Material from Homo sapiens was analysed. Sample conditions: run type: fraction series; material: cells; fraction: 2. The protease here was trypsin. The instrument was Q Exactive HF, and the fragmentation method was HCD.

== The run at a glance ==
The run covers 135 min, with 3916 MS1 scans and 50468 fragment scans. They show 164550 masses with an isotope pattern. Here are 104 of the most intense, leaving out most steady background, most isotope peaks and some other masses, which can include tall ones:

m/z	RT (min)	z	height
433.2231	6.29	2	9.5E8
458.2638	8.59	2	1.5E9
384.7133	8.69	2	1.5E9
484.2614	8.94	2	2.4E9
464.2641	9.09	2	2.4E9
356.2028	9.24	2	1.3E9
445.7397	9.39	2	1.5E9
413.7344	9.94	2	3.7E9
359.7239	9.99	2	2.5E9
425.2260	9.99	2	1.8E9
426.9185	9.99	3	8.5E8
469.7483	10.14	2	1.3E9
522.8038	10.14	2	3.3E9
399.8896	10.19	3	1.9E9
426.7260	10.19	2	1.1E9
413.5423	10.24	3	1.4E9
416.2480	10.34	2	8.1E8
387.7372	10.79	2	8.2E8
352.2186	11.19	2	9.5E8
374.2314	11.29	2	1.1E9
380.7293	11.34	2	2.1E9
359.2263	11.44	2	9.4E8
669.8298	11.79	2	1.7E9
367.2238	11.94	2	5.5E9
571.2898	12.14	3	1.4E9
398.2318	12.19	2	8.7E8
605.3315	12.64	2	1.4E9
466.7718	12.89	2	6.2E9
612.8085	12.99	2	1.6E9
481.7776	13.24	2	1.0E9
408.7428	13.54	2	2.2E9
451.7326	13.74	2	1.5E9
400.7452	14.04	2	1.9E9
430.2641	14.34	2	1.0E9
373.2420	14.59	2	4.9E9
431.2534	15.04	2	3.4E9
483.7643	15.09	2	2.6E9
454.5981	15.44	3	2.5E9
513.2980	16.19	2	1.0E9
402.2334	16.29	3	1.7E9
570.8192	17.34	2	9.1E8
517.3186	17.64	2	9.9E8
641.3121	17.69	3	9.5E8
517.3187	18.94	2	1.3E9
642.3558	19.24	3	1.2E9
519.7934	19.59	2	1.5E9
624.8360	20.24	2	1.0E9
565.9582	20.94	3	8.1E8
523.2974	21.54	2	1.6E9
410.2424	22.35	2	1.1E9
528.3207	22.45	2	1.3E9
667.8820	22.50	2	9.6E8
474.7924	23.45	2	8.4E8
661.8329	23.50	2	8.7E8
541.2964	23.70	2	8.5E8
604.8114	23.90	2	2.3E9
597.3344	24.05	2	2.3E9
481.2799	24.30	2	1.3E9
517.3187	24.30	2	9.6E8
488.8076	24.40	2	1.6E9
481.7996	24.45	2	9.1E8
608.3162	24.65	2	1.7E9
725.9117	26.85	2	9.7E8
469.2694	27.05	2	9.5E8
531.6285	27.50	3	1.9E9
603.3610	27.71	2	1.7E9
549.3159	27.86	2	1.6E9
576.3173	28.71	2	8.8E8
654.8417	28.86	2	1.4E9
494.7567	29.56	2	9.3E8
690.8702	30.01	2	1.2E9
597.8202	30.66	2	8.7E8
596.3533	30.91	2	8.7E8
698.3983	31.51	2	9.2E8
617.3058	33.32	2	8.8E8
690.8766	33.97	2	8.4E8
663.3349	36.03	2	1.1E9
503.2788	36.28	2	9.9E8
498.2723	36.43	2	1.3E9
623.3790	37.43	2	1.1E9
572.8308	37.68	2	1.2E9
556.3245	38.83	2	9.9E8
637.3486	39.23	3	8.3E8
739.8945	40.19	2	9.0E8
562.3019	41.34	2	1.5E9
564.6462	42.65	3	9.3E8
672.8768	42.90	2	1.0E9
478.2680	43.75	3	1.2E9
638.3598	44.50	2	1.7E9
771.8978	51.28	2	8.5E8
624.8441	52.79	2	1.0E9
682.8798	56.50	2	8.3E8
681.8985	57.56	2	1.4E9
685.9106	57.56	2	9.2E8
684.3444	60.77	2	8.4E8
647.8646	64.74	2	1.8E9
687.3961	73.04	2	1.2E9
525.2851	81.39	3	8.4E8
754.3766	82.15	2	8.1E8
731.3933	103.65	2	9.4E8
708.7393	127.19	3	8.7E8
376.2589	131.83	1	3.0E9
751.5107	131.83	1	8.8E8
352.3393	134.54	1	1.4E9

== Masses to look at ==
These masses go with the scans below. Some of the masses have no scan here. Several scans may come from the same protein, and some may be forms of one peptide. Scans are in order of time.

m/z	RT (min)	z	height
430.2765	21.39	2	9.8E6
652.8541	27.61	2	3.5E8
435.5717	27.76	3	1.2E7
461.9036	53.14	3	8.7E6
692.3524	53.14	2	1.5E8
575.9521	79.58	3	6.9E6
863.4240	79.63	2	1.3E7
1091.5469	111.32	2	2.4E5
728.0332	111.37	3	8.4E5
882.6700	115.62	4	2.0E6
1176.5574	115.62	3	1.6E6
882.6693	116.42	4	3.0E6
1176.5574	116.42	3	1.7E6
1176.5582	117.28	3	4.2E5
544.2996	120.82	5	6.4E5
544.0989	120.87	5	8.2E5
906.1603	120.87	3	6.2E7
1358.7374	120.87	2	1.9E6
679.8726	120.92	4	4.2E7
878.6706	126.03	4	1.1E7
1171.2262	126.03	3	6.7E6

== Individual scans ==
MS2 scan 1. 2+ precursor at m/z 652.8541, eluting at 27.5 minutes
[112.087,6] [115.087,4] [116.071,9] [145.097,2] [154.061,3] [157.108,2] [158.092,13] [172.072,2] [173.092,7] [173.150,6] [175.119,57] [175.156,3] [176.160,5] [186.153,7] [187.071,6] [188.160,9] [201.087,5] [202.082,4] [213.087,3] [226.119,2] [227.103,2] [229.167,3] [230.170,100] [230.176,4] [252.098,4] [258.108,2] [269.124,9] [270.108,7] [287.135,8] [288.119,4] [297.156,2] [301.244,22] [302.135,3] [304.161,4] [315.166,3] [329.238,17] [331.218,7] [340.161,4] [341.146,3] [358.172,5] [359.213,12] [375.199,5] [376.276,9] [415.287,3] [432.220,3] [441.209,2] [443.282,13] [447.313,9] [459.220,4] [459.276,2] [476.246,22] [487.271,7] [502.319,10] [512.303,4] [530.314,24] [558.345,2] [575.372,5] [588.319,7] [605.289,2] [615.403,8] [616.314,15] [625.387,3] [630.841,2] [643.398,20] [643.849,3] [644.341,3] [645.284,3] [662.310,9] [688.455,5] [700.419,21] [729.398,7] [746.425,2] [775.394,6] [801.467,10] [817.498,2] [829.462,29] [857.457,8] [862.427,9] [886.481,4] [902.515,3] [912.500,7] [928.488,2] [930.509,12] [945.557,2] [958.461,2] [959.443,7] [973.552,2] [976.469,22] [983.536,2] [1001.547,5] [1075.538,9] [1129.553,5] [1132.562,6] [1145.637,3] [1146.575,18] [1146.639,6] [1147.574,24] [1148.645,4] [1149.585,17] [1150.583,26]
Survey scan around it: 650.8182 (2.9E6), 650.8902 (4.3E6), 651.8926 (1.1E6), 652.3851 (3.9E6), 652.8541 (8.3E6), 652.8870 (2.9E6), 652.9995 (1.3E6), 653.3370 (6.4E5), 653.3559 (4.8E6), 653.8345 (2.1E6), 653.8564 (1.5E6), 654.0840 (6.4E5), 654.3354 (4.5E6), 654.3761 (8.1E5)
Interpreted peaks:
* 175.119 = y1
* 304.161 = y2
* 375.199 = y3
* 476.246 = y4
* 605.289 = y5
* 662.310 = y6
* 775.394 = y7
* 862.427 = y8
* 976.469 = y9
* 329.238 = b1
* 443.282 = b2
* 530.314 = b3
* 643.398 = b4
* 700.419 = b5
* 829.462 = b6
* 930.509 = b7
* 1001.547 = b8
* 157.108 = y1-H2O
* 158.092 = y1-NH3
* 287.135 = y2-NH3
* 358.172 = y3-NH3
* 459.220 = y4-NH3
* 645.284 = y6-NH3
* 958.461 = y9-H2O
* 959.443 = y9-NH3
* 512.303 = b3-H2O
* 625.387 = b4-H2O
* 912.500 = b7-H2O
* 983.536 = b8-H2O
* 301.244 = a1
* 415.287 = a2
* 502.319 = a3
* 615.403 = a4
* 801.467 = a6
* 902.515 = a7
* 973.552 = a8
* 643.849 = precursor-H2O²⁺
* 644.341 = precursor-NH3²⁺
* 145.097 = int TA-CO
* 173.092 = int TA
* 187.071 = int GE
* 201.087 = int AE
* 202.082 = int NS
* 270.108 = int GET-H2O
* 288.119 = int GET
* 297.156 = int NSL-H2O
* 302.135 = int ETA
* 315.166 = int NSL
* 112.087 = immonium R-NH3
* 230.170 = intact tag
Likeliest peptide: (+229.16)-VNSLGETAER (high, 99%)

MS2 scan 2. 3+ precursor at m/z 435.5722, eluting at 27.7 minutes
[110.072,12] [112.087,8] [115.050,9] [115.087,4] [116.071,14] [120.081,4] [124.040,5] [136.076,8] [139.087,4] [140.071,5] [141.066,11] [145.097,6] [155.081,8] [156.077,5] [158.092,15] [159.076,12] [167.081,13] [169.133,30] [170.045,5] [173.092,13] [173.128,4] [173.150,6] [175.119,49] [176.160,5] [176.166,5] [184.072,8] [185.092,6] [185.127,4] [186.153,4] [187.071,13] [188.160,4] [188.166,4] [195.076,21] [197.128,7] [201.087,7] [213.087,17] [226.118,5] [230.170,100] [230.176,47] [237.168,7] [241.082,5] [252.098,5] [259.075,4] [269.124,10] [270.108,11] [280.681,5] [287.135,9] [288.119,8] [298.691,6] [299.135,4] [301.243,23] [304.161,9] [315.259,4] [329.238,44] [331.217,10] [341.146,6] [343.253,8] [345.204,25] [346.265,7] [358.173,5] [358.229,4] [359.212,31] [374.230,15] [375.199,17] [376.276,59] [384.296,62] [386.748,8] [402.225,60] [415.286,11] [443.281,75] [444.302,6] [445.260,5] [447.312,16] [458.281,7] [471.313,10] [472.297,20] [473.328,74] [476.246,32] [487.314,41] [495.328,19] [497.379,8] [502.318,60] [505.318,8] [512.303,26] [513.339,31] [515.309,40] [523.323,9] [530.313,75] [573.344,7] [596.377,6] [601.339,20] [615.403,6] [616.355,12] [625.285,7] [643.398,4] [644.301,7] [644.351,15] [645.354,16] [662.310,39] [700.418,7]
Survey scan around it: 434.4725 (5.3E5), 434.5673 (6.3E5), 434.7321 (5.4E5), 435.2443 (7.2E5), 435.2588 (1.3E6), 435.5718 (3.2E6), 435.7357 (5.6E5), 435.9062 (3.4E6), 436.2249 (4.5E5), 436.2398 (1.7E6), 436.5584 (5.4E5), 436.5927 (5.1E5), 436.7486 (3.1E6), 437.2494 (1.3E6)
The same neutral mass as scan 1, at another charge and at about the same time. Shared peaks include that scan's b3, b4, b5, y1, y2, y3, y4 and y6.
Interpreted peaks:
* 175.119 = y1
* 304.161 = y2
* 375.199 = y3
* 476.246 = y4
* 662.310 = y6
* 329.238 = b1
* 443.281 = b2
* 530.313 = b3
* 643.398 = b4
* 700.418 = b5
* 158.092 = y1-NH3
* 287.135 = y2-NH3
* 358.173 = y3-NH3
* 644.301 = y6-H2O
* 512.303 = b3-H2O
* 301.243 = a1
* 415.286 = a2
* 502.318 = a3
* 615.403 = a4
* 270.108 = int GET-H2O
* 288.119 = int GET
* 112.087 = immonium R-NH3
* 230.170 = intact tag
Likeliest peptide: (+229.16)-VNSLGETAER (high, 99%)

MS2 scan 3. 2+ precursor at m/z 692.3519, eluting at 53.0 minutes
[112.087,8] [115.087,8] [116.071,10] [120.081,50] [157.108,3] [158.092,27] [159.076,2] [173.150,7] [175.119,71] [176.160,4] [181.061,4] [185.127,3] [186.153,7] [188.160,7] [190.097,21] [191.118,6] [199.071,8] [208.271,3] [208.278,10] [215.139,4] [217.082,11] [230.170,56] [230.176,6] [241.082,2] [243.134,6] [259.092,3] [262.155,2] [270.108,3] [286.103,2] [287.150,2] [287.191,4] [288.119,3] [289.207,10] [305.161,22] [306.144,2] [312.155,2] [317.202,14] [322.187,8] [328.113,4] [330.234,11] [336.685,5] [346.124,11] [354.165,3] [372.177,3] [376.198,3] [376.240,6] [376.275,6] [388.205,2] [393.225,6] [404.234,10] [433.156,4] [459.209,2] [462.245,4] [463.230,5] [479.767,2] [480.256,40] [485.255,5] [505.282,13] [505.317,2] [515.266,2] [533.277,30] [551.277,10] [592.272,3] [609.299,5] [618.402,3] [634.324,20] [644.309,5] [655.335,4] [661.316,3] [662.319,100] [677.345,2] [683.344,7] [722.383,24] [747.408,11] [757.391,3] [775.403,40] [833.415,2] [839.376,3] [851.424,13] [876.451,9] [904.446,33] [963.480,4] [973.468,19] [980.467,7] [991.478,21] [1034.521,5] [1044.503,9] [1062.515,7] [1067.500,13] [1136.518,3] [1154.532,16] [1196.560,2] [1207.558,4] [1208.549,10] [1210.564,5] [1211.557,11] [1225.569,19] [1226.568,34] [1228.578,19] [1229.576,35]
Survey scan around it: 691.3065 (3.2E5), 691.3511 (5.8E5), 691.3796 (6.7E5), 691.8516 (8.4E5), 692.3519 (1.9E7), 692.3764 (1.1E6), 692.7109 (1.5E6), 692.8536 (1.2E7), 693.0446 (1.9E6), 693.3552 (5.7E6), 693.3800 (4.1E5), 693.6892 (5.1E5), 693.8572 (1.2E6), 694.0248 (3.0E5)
Interpreted peaks:
* 175.119 = y1
* 322.187 = y2
* 393.225 = y3
* 480.256 = y4
* 609.299 = y5
* 722.383 = y6
* 851.424 = y7
* 980.467 = y8
* 1067.500 = y9
* 317.202 = b1
* 404.234 = b2
* 533.277 = b3
* 662.319 = b4
* 775.403 = b5
* 904.446 = b6
* 991.478 = b7
* 1062.515 = b8
* 157.108 = y1-H2O
* 158.092 = y1-NH3
* 305.161 = y2-NH3
* 376.198 = y3-NH3
* 462.245 = y4-H2O
* 463.230 = y4-NH3
* 592.272 = y5-NH3
* 833.415 = y7-H2O
* 515.266 = b3-H2O
* 644.309 = b4-H2O
* 757.391 = b5-H2O
* 973.468 = b7-H2O
* 1044.503 = b8-H2O
* 289.207 = a1
* 376.240 = a2
* 505.282 = a3
* 634.324 = a4
* 747.408 = a5
* 876.451 = a6
* 963.480 = a7
* 1034.521 = a8
* 683.344 = precursor-H2O²⁺
* 159.076 = int SA
* 199.071 = int SE-H2O
* 215.139 = int EI-CO
* 217.082 = int SE
* 241.082 = int EE-H2O
* 243.134 = int EI
* 259.092 = int EE
* 270.108 = int ESA-H2O
* 288.119 = int ESA
* 306.144 = int SAF
* 328.113 = int SEE-H2O
* 346.124 = int SEE
* 354.165 = int EEI-H2O
* 372.177 = int EEI
* 459.209 = int SEEI
* 112.087 = immonium R-NH3
* 120.081 = immonium F
* 230.170 = intact tag
Likeliest peptide: (+229.16)-SSEEIESAFR (high, 99%)

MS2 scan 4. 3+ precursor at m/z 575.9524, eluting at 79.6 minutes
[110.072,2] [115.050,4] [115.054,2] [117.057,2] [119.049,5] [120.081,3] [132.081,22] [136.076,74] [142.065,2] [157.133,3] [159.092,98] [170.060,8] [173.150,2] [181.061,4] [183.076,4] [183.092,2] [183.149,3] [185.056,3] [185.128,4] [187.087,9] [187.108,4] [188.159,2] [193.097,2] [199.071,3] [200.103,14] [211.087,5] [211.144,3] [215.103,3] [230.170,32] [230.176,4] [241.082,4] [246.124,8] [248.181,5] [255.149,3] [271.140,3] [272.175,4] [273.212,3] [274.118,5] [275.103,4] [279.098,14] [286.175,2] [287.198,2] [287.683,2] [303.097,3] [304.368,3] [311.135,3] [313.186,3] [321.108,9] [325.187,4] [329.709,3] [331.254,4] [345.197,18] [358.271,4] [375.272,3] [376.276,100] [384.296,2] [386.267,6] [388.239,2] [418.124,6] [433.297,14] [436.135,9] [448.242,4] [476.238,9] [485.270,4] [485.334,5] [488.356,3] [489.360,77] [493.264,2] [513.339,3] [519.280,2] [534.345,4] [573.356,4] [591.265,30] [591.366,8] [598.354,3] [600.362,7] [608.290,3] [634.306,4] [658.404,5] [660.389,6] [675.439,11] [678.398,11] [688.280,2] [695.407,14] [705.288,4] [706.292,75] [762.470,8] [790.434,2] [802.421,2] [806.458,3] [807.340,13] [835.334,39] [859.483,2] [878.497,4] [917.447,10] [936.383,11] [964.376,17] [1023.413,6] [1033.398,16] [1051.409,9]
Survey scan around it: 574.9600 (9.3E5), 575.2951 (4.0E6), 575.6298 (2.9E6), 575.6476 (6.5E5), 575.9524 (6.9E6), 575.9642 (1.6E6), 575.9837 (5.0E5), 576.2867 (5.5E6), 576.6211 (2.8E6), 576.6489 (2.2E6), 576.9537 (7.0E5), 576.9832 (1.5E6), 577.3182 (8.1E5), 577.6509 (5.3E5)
Interpreted peaks:
* 376.276 = y1
* 489.360 = y2
* 675.439 = y3
* 762.470 = y4
* 345.197 = b1
* 476.238 = b2
* 591.265 = b3
* 706.292 = b4
* 835.334 = b5
* 964.376 = b6
* 1051.409 = b7
* 329.709 = y3-NH3²⁺
* 688.280 = b4-H2O
* 1033.398 = b7-H2O
* 448.242 = a2
* 807.340 = a5
* 936.383 = a6
* 1023.413 = a7
* 246.124 = int SW-CO
* 274.118 = int SW
* 159.092 = immonium W
* 230.170 = intact tag
Likeliest peptide: (+229.16)-DMDDEESWIK(+229.16) (high, 99%)

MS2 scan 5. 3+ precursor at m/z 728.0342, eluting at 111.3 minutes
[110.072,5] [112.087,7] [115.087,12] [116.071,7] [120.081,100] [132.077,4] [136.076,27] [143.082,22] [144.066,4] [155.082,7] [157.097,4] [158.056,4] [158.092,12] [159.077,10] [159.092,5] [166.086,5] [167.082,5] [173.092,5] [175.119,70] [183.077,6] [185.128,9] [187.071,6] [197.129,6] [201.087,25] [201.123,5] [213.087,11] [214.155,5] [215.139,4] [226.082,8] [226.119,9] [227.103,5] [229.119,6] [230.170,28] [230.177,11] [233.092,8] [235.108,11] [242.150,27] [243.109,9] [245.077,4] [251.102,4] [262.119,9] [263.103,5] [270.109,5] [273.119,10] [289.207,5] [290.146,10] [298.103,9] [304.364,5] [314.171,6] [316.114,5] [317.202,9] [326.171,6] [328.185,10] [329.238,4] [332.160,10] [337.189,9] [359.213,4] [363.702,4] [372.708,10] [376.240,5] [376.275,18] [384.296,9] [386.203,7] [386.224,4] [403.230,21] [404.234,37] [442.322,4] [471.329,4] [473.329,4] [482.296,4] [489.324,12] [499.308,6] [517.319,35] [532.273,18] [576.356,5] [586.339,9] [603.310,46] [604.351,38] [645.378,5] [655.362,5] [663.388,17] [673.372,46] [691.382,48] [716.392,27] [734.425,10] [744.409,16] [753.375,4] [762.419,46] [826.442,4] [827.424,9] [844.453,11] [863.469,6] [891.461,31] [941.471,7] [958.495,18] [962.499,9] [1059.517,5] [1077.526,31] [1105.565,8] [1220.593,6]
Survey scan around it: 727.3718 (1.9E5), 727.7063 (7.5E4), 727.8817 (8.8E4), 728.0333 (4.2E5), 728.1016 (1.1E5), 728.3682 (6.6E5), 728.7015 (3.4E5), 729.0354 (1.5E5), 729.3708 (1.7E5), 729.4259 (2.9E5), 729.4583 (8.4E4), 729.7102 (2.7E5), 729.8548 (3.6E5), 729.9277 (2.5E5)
Interpreted peaks:
* 175.119 = y1
* 290.146 = y2
* 403.230 = y3
* 532.273 = y4
* 603.310 = y5
* 716.392 = y6
* 844.453 = y7
* 958.495 = y8
* 1105.565 = y9
* 1220.593 = y10
* 317.202 = b1
* 404.234 = b2
* 517.319 = b3
* 604.351 = b4
* 691.382 = b5
* 762.419 = b6
* 891.461 = b7
* 962.499 = b8
* 1077.526 = b9
* 158.092 = y1-NH3
* 273.119 = y2-NH3
* 386.203 = y3-NH3
* 826.442 = y7-H2O
* 827.424 = y7-NH3
* 941.471 = y8-NH3
* 386.224 = b2-H2O
* 499.308 = b3-H2O
* 586.339 = b4-H2O
* 673.372 = b5-H2O
* 744.409 = b6-H2O
* 1059.517 = b9-H2O
* 289.207 = a1
* 376.240 = a2
* 489.324 = a3
* 576.356 = a4
* 663.388 = a5
* 734.425 = a6
* 863.469 = a7
* 159.077 = int SA
* 173.092 = int AQ(+0.98)-CO
* 185.128 = int LA
* 187.071 = int AD
* 201.087 = int AQ(+0.98)
* 201.123 = int SL
* 214.155 = int QL-CO
* 229.119 = int LD
* 235.108 = int DF-CO
* 242.150 = int QL
* 243.109 = int NQ
* 262.119 = int FN
* 263.103 = int DF
* 314.171 = int LAE
* 316.114 = int Q(+0.98)AD
* 112.087 = immonium R-NH3
* 120.081 = immonium F
* 230.170 = intact tag
Likeliest peptide: (+229.16)-SSLSSAQ(+0.98)ADFNQLAELDR (high, 99%)

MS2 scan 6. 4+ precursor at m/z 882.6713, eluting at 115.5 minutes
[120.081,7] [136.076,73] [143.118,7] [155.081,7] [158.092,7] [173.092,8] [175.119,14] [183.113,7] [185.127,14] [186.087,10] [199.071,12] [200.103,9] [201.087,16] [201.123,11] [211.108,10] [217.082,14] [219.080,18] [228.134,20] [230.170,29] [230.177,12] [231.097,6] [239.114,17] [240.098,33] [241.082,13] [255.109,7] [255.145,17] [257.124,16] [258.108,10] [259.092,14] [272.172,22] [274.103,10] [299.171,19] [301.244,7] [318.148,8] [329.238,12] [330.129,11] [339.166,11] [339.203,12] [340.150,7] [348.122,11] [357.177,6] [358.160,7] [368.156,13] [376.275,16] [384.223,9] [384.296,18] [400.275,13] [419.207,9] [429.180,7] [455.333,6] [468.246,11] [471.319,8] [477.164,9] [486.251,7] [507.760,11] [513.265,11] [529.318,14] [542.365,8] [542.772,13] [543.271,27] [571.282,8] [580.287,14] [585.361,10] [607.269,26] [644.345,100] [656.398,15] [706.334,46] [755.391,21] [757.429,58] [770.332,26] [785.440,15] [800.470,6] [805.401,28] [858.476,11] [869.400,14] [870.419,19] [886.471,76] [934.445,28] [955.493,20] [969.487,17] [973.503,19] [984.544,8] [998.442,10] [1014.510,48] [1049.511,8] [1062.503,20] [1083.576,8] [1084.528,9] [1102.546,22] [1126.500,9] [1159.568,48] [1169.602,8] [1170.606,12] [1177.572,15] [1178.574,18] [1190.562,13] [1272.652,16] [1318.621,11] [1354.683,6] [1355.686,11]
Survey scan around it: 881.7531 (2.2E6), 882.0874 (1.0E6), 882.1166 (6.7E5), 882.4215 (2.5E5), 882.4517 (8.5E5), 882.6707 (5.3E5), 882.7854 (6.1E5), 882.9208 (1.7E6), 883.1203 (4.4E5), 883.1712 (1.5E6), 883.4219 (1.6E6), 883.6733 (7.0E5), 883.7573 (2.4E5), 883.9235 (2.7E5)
Interpreted peaks:
* 175.119 = y1
* 272.172 = y2
* 419.207 = y3
* 607.269 = y5
* 770.332 = y6
* 869.400 = y7
* 998.442 = y8
* 1126.500 = y9
* 329.238 = b1
* 400.275 = b2
* 529.318 = b3
* 644.345 = b4
* 757.429 = b5
* 886.471 = b6
* 973.503 = b7
* 1102.546 = b8
* 1159.568 = b9
* 1272.652 = b10
* 158.092 = y1-NH3
* 255.145 = y2-NH3
* 486.251 = y4-CH4SO
* 543.271 = y5-CH4SO
* 706.334 = y6-CH4SO
* 805.401 = y7-CH4SO
* 934.445 = y8-CH4SO
* 1062.503 = y9-CH4SO
* 1190.562 = y10-CH4SO
* 1318.621 = y11-CH4SO
* 955.493 = b7-H2O
* 1084.528 = b8-H2O
* 1355.686 = b11-CH4SO
* 301.244 = a1
* 858.476 = a6
* 274.103 = int SEG
* 299.171 = int VQA
* 318.148 = int GLM(+15.99)
* 330.129 = int AEE
* 339.166 = int EVQ-H2O
* 340.150 = int EDL-H2O
* 348.122 = int M(+15.99)AE
* 357.177 = int EVQ
* 358.160 = int EDL
* 477.164 = int M(+15.99)AEE
* 136.076 = immonium Y
* 230.170 = intact tag
Likeliest peptide: (+229.16)-VAEDLESEGLM(+15.99)AEEVQAVQQQEVYGMM(+15.99)PR (fairly high, 85%); (+229.16)-VAEDLESEGLM(+15.99)AEEVQAVQQQEVYGM(+15.99)MPR (very low, 10%)
Same sequence; the site is what is uncertain.

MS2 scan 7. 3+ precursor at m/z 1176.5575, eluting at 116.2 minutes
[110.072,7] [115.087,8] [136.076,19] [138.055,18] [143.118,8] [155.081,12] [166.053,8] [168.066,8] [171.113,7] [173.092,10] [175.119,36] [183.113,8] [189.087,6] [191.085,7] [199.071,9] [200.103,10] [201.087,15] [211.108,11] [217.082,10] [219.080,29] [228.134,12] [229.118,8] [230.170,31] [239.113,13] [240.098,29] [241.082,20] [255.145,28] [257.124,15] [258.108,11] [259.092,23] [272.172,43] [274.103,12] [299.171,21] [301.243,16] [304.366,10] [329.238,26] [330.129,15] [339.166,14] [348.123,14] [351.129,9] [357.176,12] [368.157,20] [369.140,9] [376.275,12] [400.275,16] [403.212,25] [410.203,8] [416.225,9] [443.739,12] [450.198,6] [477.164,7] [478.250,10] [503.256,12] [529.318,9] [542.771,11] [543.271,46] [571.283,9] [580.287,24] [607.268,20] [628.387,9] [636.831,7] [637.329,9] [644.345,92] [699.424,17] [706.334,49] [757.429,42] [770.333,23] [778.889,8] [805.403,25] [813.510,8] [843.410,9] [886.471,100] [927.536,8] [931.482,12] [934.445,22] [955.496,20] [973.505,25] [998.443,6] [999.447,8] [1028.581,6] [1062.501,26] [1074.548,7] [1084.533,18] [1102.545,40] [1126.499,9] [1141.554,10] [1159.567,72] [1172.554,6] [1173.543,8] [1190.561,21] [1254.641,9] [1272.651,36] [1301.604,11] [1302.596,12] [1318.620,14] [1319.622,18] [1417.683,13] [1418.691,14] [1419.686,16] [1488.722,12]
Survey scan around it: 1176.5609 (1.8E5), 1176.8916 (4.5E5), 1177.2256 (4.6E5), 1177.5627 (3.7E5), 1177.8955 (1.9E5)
Same neutral mass as scan 6, at another charge. A modification may sit on another residue here, which would move the fragments between the two sites. Recurring here: that scan's b9, b10, y1, y2, y5, y6, y8 and y9.
Interpreted peaks:
* 175.119 = y1
* 272.172 = y2
* 403.212 = y3
* 607.268 = y5
* 770.333 = y6
* 998.443 = y8
* 1126.499 = y9
* 329.238 = b1
* 400.275 = b2
* 529.318 = b3
* 644.345 = b4
* 757.429 = b5
* 886.471 = b6
* 973.505 = b7
* 1102.545 = b8
* 1159.567 = b9
* 1272.651 = b10
* 1419.686 = b11
* 255.145 = y2-NH3
* 543.271 = y5-CH4SO
* 706.334 = y6-CH4SO
* 805.403 = y7-CH4SO
* 934.445 = y8-CH4SO
* 1062.501 = y9-CH4SO
* 1190.561 = y10-CH4SO
* 1318.620 = y11-CH4SO
* 1417.683 = y12-CH4SO
* 1488.722 = y13-CH4SO
* 955.496 = b7-H2O
* 1084.533 = b8-H2O
* 1141.554 = b9-H2O
* 1254.641 = b10-H2O
* 301.243 = a1
* 1074.548 = a8
* 143.118 = int GL-CO
* 171.113 = int GL
* 173.092 = int AE-CO
* 189.087 = int ES-CO
* 191.085 = int M(+15.99)A-CO
* 199.071 = int ES-H2O
* 200.103 = int QA
* 201.087 = int AE
* 217.082 = int ES
* 219.080 = int M(+15.99)A
* 228.134 = int VQ
* 229.118 = int DL
* 240.098 = int QE-H2O
* 241.082 = int EE-H2O
* 257.124 = int QQ
* 258.108 = int QE
* 259.092 = int EE
* 274.103 = int SEG
* 299.171 = int VQA
* 330.129 = int AEE
* 339.166 = int EVQ-H2O
* 348.123 = int M(+15.99)AE
* 357.176 = int EVQ
* 477.164 = int M(+15.99)AEE
* 136.076 = immonium Y
* 230.170 = intact tag
* 999.447 = y8 13C
* 1319.622 = y11-CH4SO 13C
* 1418.691 = y12-CH4SO 13C
Likeliest peptide: (+229.16)-VAEDLESEGLM(+15.99)AEEVQAVQQQEVYGM(+15.99)MPR (fairly high, 90%); (+229.16)-VAEDLESEGLM(+15.99)AEEVQAVQQQEVYGMM(+15.99)PR (very low, 5%)
Same sequence; the site is what is uncertain.

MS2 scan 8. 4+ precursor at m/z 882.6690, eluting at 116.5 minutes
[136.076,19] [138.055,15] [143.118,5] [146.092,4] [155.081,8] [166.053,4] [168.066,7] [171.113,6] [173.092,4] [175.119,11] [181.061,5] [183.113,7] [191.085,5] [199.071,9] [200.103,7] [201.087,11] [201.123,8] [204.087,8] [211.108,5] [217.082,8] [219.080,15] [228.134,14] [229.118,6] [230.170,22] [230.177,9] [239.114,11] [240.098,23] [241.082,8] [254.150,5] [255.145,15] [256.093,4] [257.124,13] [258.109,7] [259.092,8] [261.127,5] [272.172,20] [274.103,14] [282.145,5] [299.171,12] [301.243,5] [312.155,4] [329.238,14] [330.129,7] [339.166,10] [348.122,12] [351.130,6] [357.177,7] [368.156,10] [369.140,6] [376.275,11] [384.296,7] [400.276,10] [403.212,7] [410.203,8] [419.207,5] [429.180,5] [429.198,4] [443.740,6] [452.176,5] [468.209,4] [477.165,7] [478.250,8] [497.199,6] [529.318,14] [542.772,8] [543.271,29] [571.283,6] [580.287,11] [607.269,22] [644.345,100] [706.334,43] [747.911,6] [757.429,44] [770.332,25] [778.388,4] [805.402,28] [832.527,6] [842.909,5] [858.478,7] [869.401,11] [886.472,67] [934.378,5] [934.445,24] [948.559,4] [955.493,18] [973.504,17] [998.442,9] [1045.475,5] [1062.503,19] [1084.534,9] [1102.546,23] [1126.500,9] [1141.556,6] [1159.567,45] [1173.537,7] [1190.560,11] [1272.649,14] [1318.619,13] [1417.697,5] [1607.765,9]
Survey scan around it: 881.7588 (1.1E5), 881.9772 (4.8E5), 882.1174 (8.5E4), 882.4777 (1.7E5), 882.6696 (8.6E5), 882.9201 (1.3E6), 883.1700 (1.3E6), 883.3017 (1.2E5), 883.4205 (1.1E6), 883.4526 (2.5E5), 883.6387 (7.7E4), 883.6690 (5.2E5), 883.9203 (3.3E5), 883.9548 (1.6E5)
Same neutral mass as scan 7, at another charge and at about the same time. A modification may sit on another residue here, which would move the fragments between the two sites. The peaks in common include scan 7's b9, b10, y1, y2, y5, y6, y8 and y9.
Interpreted peaks:
* 175.119 = y1
* 272.172 = y2
* 419.207 = y3
* 607.269 = y5
* 770.332 = y6
* 869.401 = y7
* 998.442 = y8
* 1126.500 = y9
* 329.238 = b1
* 400.276 = b2
* 529.318 = b3
* 644.345 = b4
* 757.429 = b5
* 886.472 = b6
* 973.504 = b7
* 1102.546 = b8
* 1159.567 = b9
* 1272.649 = b10
* 255.145 = y2-NH3
* 543.271 = y5-CH4SO
* 706.334 = y6-CH4SO
* 805.402 = y7-CH4SO
* 934.445 = y8-CH4SO
* 1062.503 = y9-CH4SO
* 1190.560 = y10-CH4SO
* 1318.619 = y11-CH4SO
* 1417.697 = y12-CH4SO
* 955.493 = b7-H2O
* 1084.534 = b8-H2O
* 1141.556 = b9-H2O
* 301.243 = a1
* 858.478 = a6
* 143.118 = int GL-CO
* 171.113 = int GL
* 173.092 = int AE-CO
* 191.085 = int M(+15.99)A-CO
* 199.071 = int ES-H2O
* 200.103 = int QA
* 201.087 = int AE
* 201.123 = int DL-CO
* 217.082 = int ES
* 219.080 = int M(+15.99)A
* 228.134 = int VQ
* 229.118 = int DL
* 240.098 = int QE-H2O
* 241.082 = int EE-H2O
* 256.093 = int SEG-H2O
* 257.124 = int QQ
* 258.109 = int QE
* 259.092 = int EE
* 261.127 = int LM(+15.99)
* 274.103 = int SEG
* 299.171 = int VQA
* 330.129 = int AEE
* 339.166 = int EVQ-H2O
* 348.122 = int M(+15.99)AE
* 357.177 = int EVQ
* 429.198 = int AEDL
* 477.165 = int M(+15.99)AEE
* 136.076 = immonium Y
* 230.170 = intact tag
Likeliest peptide: (+229.16)-VAEDLESEGLM(+15.99)AEEVQAVQQQEVYGMM(+15.99)PR (low, 55%); (+229.16)-VAEDLESEGLM(+15.99)AEEVQAVQQQEVYGM(+15.99)MPR (low, 45%)
Same sequence; the site is what is uncertain.

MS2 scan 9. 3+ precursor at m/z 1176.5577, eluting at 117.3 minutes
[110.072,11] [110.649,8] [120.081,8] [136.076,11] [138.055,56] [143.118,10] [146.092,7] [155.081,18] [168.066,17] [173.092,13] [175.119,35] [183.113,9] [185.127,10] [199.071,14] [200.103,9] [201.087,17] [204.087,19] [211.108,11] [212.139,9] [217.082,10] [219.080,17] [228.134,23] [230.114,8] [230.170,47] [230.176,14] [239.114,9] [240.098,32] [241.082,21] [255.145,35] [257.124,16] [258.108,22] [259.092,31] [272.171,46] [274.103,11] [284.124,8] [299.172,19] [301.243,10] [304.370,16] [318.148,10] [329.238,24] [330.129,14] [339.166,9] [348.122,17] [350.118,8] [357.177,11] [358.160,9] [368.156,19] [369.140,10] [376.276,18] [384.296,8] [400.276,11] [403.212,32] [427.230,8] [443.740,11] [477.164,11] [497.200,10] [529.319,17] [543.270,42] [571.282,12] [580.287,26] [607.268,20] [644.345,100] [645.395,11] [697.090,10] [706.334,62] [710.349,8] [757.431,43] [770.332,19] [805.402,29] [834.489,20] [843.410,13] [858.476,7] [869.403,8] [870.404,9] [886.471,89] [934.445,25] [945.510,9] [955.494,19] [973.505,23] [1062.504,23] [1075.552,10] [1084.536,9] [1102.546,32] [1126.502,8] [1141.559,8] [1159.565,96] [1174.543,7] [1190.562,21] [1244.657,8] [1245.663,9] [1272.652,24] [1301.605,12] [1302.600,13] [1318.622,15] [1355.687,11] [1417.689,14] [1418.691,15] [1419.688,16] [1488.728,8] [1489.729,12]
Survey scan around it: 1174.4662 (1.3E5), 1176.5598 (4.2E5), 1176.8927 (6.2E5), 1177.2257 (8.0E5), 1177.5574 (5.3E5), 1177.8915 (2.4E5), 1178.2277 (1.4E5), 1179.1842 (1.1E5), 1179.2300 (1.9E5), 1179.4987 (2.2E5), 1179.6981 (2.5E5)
The same precursor as scan 7. Shared peaks include that scan's b10, b11, y1, y2, y3, y5, y6 and y9.
Interpreted peaks:
* 175.119 = y1
* 272.171 = y2
* 403.212 = y3
* 607.268 = y5
* 770.332 = y6
* 869.403 = y7
* 1126.502 = y9
* 329.238 = b1
* 400.276 = b2
* 529.319 = b3
* 644.345 = b4
* 757.431 = b5
* 886.471 = b6
* 973.505 = b7
* 1102.546 = b8
* 1159.565 = b9
* 1272.652 = b10
* 1419.688 = b11
* 255.145 = y2-NH3
* 543.270 = y5-CH4SO
* 706.334 = y6-CH4SO
* 805.402 = y7-CH4SO
* 934.445 = y8-CH4SO
* 1062.504 = y9-CH4SO
* 1190.562 = y10-CH4SO
* 1318.622 = y11-CH4SO
* 1417.689 = y12-CH4SO
* 1488.728 = y13-CH4SO
* 955.494 = b7-H2O
* 1084.536 = b8-H2O
* 1141.559 = b9-H2O
* 1355.687 = b11-CH4SO
* 301.243 = a1
* 858.476 = a6
* 945.510 = a7
* 1244.657 = a10
* 274.103 = int SEG
* 299.172 = int VQA
* 318.148 = int GLM(+15.99)
* 330.129 = int AEE
* 339.166 = int EVQ-H2O
* 348.122 = int M(+15.99)AE
* 357.177 = int EVQ
* 358.160 = int EDL
* 427.230 = int QAVQ
* 477.164 = int M(+15.99)AEE
* 136.076 = immonium Y
* 230.170 = intact tag
* 870.404 = y7 13C
* 1245.663 = a10 13C
* 1418.691 = y12-CH4SO 13C
* 1489.729 = y13-CH4SO 13C
Likeliest peptide: (+229.16)-VAEDLESEGLM(+15.99)AEEVQAVQQQEVYGM(+15.99)MPR (fairly high, 90%); (+229.16)-VAEDLESEGLM(+15.99)AEEVQAVQQQEVYGMM(+15.99)PR (very low, 10%)
Same sequence; the site is what is uncertain.

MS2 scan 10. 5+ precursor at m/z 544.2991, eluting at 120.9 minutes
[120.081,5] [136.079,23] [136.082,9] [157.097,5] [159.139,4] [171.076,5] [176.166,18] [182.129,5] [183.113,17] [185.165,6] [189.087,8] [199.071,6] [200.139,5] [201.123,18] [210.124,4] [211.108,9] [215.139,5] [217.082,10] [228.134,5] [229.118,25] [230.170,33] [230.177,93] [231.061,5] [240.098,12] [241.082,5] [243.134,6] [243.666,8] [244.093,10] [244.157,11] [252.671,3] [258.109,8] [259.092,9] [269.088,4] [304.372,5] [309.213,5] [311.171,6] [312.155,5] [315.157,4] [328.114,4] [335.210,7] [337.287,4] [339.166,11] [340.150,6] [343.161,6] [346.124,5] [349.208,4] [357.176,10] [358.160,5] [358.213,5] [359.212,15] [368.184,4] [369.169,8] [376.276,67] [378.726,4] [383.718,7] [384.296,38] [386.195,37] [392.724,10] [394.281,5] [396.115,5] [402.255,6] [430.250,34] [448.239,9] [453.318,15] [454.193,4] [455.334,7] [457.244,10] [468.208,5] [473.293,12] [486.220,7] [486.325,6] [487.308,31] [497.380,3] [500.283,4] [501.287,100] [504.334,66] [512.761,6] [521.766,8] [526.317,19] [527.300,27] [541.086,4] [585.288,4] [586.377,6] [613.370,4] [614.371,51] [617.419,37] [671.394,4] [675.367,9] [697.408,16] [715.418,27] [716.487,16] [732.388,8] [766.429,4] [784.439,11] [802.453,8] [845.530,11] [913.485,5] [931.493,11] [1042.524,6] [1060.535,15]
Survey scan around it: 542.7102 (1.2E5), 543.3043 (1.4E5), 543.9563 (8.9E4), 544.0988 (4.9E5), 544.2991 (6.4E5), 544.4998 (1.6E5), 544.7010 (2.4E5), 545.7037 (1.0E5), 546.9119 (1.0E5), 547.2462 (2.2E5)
Interpreted peaks:
* 376.276 = y1
* 504.334 = y2
* 252.671 = y2²⁺
* 617.419 = y3
* 309.213 = y3²⁺
* 716.487 = y4
* 845.530 = y5
* 359.212 = b1
* 430.250 = b2
* 501.287 = b3
* 614.371 = b4
* 715.418 = b5
* 802.453 = b6
* 931.493 = b7
* 1060.535 = b8
* 486.325 = y2-H2O
* 487.308 = y2-NH3
* 244.157 = y2-NH3²⁺
* 697.408 = b5-H2O
* 784.439 = b6-H2O
* 913.485 = b7-H2O
* 1042.524 = b8-H2O
* 402.255 = a2
* 473.293 = a3
* 586.377 = a4
* 157.097 = int VG
* 171.076 = int TS-H2O
* 189.087 = int TS
* 199.071 = int SE-H2O
* 200.139 = int QV-CO
* 201.123 = int EV-CO
* 211.108 = int EV-H2O
* 215.139 = int LT
* 217.082 = int SE
* 228.134 = int QV
* 229.118 = int EV
* 240.098 = int EQ-H2O
* 241.082 = int EE-H2O
* 243.134 = int LE
* 244.093 = int GAD
* 258.109 = int EQ
* 259.092 = int EE
* 328.114 = int SEE-H2O
* 339.166 = int EQV-H2O
* 340.150 = int EEV-H2O
* 343.161 = int VGAD
* 346.124 = int SEE
* 357.176 = int EQV
* 358.160 = int EEV
* 486.220 = int DLEQ
* 230.170 = intact tag
Likeliest peptide: (+229.16)-EAALTSEEVGADLEQVEVLQK(+229.16) isolated at M+1 (high, 98%)

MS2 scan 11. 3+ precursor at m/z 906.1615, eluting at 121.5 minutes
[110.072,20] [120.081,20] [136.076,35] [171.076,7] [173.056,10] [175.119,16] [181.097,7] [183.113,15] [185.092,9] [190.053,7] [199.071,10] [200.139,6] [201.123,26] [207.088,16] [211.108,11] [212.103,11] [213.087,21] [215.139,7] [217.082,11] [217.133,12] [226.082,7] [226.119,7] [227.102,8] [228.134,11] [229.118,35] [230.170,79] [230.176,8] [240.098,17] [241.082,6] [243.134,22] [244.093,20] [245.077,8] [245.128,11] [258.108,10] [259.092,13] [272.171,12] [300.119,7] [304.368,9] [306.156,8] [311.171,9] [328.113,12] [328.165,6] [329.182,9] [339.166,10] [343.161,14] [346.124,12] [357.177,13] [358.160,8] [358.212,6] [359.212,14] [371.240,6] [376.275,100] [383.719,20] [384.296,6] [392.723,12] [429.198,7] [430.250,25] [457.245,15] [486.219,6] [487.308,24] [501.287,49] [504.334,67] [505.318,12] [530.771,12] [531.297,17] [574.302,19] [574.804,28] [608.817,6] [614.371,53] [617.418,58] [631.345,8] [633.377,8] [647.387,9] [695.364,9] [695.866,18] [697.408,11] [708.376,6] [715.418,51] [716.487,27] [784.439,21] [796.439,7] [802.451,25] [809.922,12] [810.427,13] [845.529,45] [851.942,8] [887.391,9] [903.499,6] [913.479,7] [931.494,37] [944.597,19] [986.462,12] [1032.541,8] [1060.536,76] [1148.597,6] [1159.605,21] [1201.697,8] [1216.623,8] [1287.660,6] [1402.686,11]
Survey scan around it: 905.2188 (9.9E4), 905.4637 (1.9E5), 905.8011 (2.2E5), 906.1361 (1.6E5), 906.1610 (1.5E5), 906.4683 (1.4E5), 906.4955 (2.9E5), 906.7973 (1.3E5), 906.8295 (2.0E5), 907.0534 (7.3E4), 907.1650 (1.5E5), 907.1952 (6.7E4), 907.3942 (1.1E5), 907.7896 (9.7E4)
Interpreted peaks:
* 376.275 = y1
* 504.334 = y2
* 617.418 = y3
* 716.487 = y4
* 845.529 = y5
* 944.597 = y6
* 1201.697 = y8
* 359.212 = b1
* 430.250 = b2
* 501.287 = b3
* 614.371 = b4
* 715.418 = b5
* 802.451 = b6
* 931.494 = b7
* 1060.536 = b8
* 1159.605 = b9
* 1216.623 = b10
* 1287.660 = b11
* 1402.686 = b12
* 487.308 = y2-NH3
* 697.408 = b5-H2O
* 784.439 = b6-H2O
* 913.479 = b7-H2O
* 903.499 = a7
* 1032.541 = a8
* 199.071 = int SE-H2O
* 200.139 = int QV-CO
* 201.123 = int EV-CO
* 211.108 = int EV-H2O
* 215.139 = int LT
* 217.082 = int SE
* 228.134 = int QV
* 229.118 = int EV
* 240.098 = int EQ-H2O
* 241.082 = int EE-H2O
* 243.134 = int LE
* 244.093 = int GAD
* 258.108 = int EQ
* 259.092 = int EE
* 328.113 = int SEE-H2O
* 339.166 = int EQV-H2O
* 343.161 = int VGAD
* 346.124 = int SEE
* 357.177 = int EQV
* 358.160 = int EEV
* 429.198 = int ADLE
* 486.219 = int DLEQ
* 230.170 = intact tag
Likeliest peptide: (+229.16)-EAALTSEEVGADLEQVEVLQK(+229.16) (high, 99%)

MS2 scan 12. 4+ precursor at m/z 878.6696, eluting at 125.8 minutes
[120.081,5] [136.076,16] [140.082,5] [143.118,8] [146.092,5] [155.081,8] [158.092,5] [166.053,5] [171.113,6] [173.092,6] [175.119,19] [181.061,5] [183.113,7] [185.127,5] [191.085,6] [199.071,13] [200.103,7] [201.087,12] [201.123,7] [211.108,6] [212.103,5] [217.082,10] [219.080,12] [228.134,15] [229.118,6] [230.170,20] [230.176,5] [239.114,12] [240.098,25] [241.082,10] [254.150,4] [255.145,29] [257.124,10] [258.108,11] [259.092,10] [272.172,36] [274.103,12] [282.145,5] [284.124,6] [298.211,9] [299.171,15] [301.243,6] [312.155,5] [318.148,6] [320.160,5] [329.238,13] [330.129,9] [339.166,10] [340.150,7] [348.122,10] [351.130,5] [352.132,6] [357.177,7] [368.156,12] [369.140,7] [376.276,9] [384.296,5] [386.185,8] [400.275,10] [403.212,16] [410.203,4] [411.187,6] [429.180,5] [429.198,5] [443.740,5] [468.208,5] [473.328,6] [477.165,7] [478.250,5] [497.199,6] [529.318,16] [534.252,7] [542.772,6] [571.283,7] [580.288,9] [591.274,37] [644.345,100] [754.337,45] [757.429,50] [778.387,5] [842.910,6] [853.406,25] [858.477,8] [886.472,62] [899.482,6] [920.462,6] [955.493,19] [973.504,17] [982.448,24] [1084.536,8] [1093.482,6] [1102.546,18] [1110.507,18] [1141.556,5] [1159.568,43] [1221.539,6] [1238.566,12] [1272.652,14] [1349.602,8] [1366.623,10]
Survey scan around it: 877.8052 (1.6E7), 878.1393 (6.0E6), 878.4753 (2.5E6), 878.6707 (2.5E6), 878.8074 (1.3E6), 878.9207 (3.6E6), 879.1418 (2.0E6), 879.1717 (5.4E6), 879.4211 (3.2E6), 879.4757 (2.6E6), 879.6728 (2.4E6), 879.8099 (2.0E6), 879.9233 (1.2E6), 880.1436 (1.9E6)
Relative to scan 7, this peptide measures about 16.00 Da lighter. The peaks in common include that scan's b6, b7, b8, b9, b10, y1, y2 and y3. Moved by the same mass: scan 7's y5 to 591.274, y6 to 754.337, y8 to 982.448, y9 to 1110.507.
Interpreted peaks:
* 175.119 = y1
* 272.172 = y2
* 403.212 = y3
* 534.252 = y4
* 591.274 = y5
* 754.337 = y6
* 853.406 = y7
* 982.448 = y8
* 1110.507 = y9
* 1238.566 = y10
* 1366.623 = y11
* 329.238 = b1
* 400.275 = b2
* 529.318 = b3
* 644.345 = b4
* 757.429 = b5
* 886.472 = b6
* 973.504 = b7
* 1102.546 = b8
* 1159.568 = b9
* 1272.652 = b10
* 158.092 = y1-NH3
* 255.145 = y2-NH3
* 386.185 = y3-NH3
* 1093.482 = y9-NH3
* 1221.539 = y10-NH3
* 1349.602 = y11-NH3
* 955.493 = b7-H2O
* 1084.536 = b8-H2O
* 1141.556 = b9-H2O
* 301.243 = a1
* 858.477 = a6
* 143.118 = int GL-CO
* 171.113 = int GL
* 173.092 = int AE-CO
* 191.085 = int M(+15.99)A-CO
* 199.071 = int ES-H2O
* 200.103 = int QA
* 201.087 = int AE
* 201.123 = int DL-CO
* 217.082 = int ES
* 219.080 = int M(+15.99)A
* 228.134 = int VQ
* 229.118 = int DL
* 240.098 = int QE-H2O
* 241.082 = int EE-H2O
* 257.124 = int QQ
* 258.108 = int QE
* 259.092 = int EE
* 274.103 = int SEG
* 299.171 = int VQA
* 318.148 = int GLM(+15.99)
* 320.160 = int VYG
* 330.129 = int AEE
* 339.166 = int EVQ-H2O
* 348.122 = int M(+15.99)AE
* 352.132 = int YGM
* 357.177 = int EVQ
* 429.198 = int AEDL
* 477.165 = int M(+15.99)AEE
* 136.076 = immonium Y
* 230.170 = intact tag
Likeliest peptide: (+229.16)-VAEDLESEGLM(+15.99)AEEVQAVQQQEVYGMMPR (high, 99%)

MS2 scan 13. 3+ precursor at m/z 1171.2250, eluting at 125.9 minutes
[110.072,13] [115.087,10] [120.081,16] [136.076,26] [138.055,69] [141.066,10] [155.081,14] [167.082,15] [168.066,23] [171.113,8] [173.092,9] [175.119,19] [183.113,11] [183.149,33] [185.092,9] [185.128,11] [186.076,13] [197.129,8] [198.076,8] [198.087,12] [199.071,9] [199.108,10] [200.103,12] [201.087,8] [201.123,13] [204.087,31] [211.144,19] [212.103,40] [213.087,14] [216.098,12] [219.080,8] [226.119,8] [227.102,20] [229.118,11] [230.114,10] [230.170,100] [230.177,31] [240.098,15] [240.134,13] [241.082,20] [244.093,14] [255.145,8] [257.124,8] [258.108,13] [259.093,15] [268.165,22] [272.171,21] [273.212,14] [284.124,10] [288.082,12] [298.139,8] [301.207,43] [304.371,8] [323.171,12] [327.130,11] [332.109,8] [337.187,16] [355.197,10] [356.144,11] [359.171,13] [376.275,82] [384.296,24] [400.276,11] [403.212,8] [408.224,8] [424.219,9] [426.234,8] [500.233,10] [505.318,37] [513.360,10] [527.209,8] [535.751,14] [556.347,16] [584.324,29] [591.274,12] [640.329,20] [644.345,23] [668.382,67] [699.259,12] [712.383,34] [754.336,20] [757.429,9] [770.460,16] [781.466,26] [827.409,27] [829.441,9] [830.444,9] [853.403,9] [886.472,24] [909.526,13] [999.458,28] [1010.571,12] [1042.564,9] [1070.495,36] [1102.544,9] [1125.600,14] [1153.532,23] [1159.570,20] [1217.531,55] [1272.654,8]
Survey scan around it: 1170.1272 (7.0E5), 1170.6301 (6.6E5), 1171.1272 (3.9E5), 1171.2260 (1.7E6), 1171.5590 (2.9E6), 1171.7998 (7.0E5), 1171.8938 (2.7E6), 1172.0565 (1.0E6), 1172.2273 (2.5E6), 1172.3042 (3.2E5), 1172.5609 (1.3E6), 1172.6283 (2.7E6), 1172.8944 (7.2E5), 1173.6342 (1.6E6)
The same neutral mass as scan 12, at another charge and at about the same time. Shared peaks include scan 12's b9, b10, y1, y2, y3, y5, y6 and y7.
Interpreted peaks:
* 175.119 = y1
* 272.171 = y2
* 403.212 = y3
* 591.274 = y5
* 754.336 = y6
* 853.403 = y7
* 400.276 = b2
* 644.345 = b4
* 757.429 = b5
* 886.472 = b6
* 1102.544 = b8
* 1159.570 = b9
* 1272.654 = b10
* 255.145 = y2-NH3
* 136.076 = immonium Y
* 230.170 = intact tag
Likeliest peptide: (+229.16)-VAEDLESEGLM(+15.99)AEEVQAVQQQEVYGMMPR (fairly high, 90%)

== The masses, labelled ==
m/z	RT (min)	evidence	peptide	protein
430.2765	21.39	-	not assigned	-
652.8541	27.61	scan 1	(+229.16)-VNSLGETAER	SPTAN1
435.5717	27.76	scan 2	(+229.16)-VNSLGETAER	SPTAN1
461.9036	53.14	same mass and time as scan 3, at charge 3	(+229.16)-SSEEIESAFR	SPTAN1
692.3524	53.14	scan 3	(+229.16)-SSEEIESAFR	SPTAN1
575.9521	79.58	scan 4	(+229.16)-DMDDEESWIK(+229.16)	SPTAN1
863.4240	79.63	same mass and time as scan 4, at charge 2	(+229.16)-DMDDEESWIK(+229.16)	SPTAN1
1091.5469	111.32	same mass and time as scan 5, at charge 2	(+229.16)-SSLSSAQ(+0.98)ADFNQLAELDR	SPTAN1
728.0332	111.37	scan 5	(+229.16)-SSLSSAQ(+0.98)ADFNQLAELDR	SPTAN1
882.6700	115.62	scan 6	(+229.16)-VAEDLESEGLM(+15.99)AEEVQAVQQQEVYGMM(+15.99)PR (site uncertain)	SPTAN1
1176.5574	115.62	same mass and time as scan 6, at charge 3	(+229.16)-VAEDLESEGLM(+15.99)AEEVQAVQQQEVYGMM(+15.99)PR (site uncertain)	SPTAN1
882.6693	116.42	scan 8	(+229.16)-VAEDLESEGLM(+15.99)AEEVQAVQQQEVYGMM(+15.99)PR (site uncertain)	SPTAN1
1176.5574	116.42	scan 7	(+229.16)-VAEDLESEGLM(+15.99)AEEVQAVQQQEVYGM(+15.99)MPR (site uncertain)	SPTAN1
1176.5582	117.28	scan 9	(+229.16)-VAEDLESEGLM(+15.99)AEEVQAVQQQEVYGM(+15.99)MPR (site uncertain)	SPTAN1
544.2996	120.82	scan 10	(+229.16)-EAALTSEEVGADLEQVEVLQK(+229.16) isolated at M+1	SPTAN1
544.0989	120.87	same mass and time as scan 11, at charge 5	(+229.16)-EAALTSEEVGADLEQVEVLQK(+229.16)	SPTAN1
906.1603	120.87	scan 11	(+229.16)-EAALTSEEVGADLEQVEVLQK(+229.16)	SPTAN1
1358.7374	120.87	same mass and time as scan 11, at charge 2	(+229.16)-EAALTSEEVGADLEQVEVLQK(+229.16)	SPTAN1
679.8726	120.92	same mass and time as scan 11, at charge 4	(+229.16)-EAALTSEEVGADLEQVEVLQK(+229.16)	SPTAN1
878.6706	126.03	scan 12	(+229.16)-VAEDLESEGLM(+15.99)AEEVQAVQQQEVYGMMPR	SPTAN1
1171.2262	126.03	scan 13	(+229.16)-VAEDLESEGLM(+15.99)AEEVQAVQQQEVYGMMPR	SPTAN1

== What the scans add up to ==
- Scans 1, 2, 3, 4, 5, 6, 7, 8, 9, 10, 11, 12 and 13: 6 peptides of Spectrin alpha chain, non-erythrocytic 1 (SPTAN1, Q13813). These scans cover residues 1111-1131, 1153-1181, 1289-1298, 1772-1781, 2138-2155 and 2405-2414 of its 2472 residues.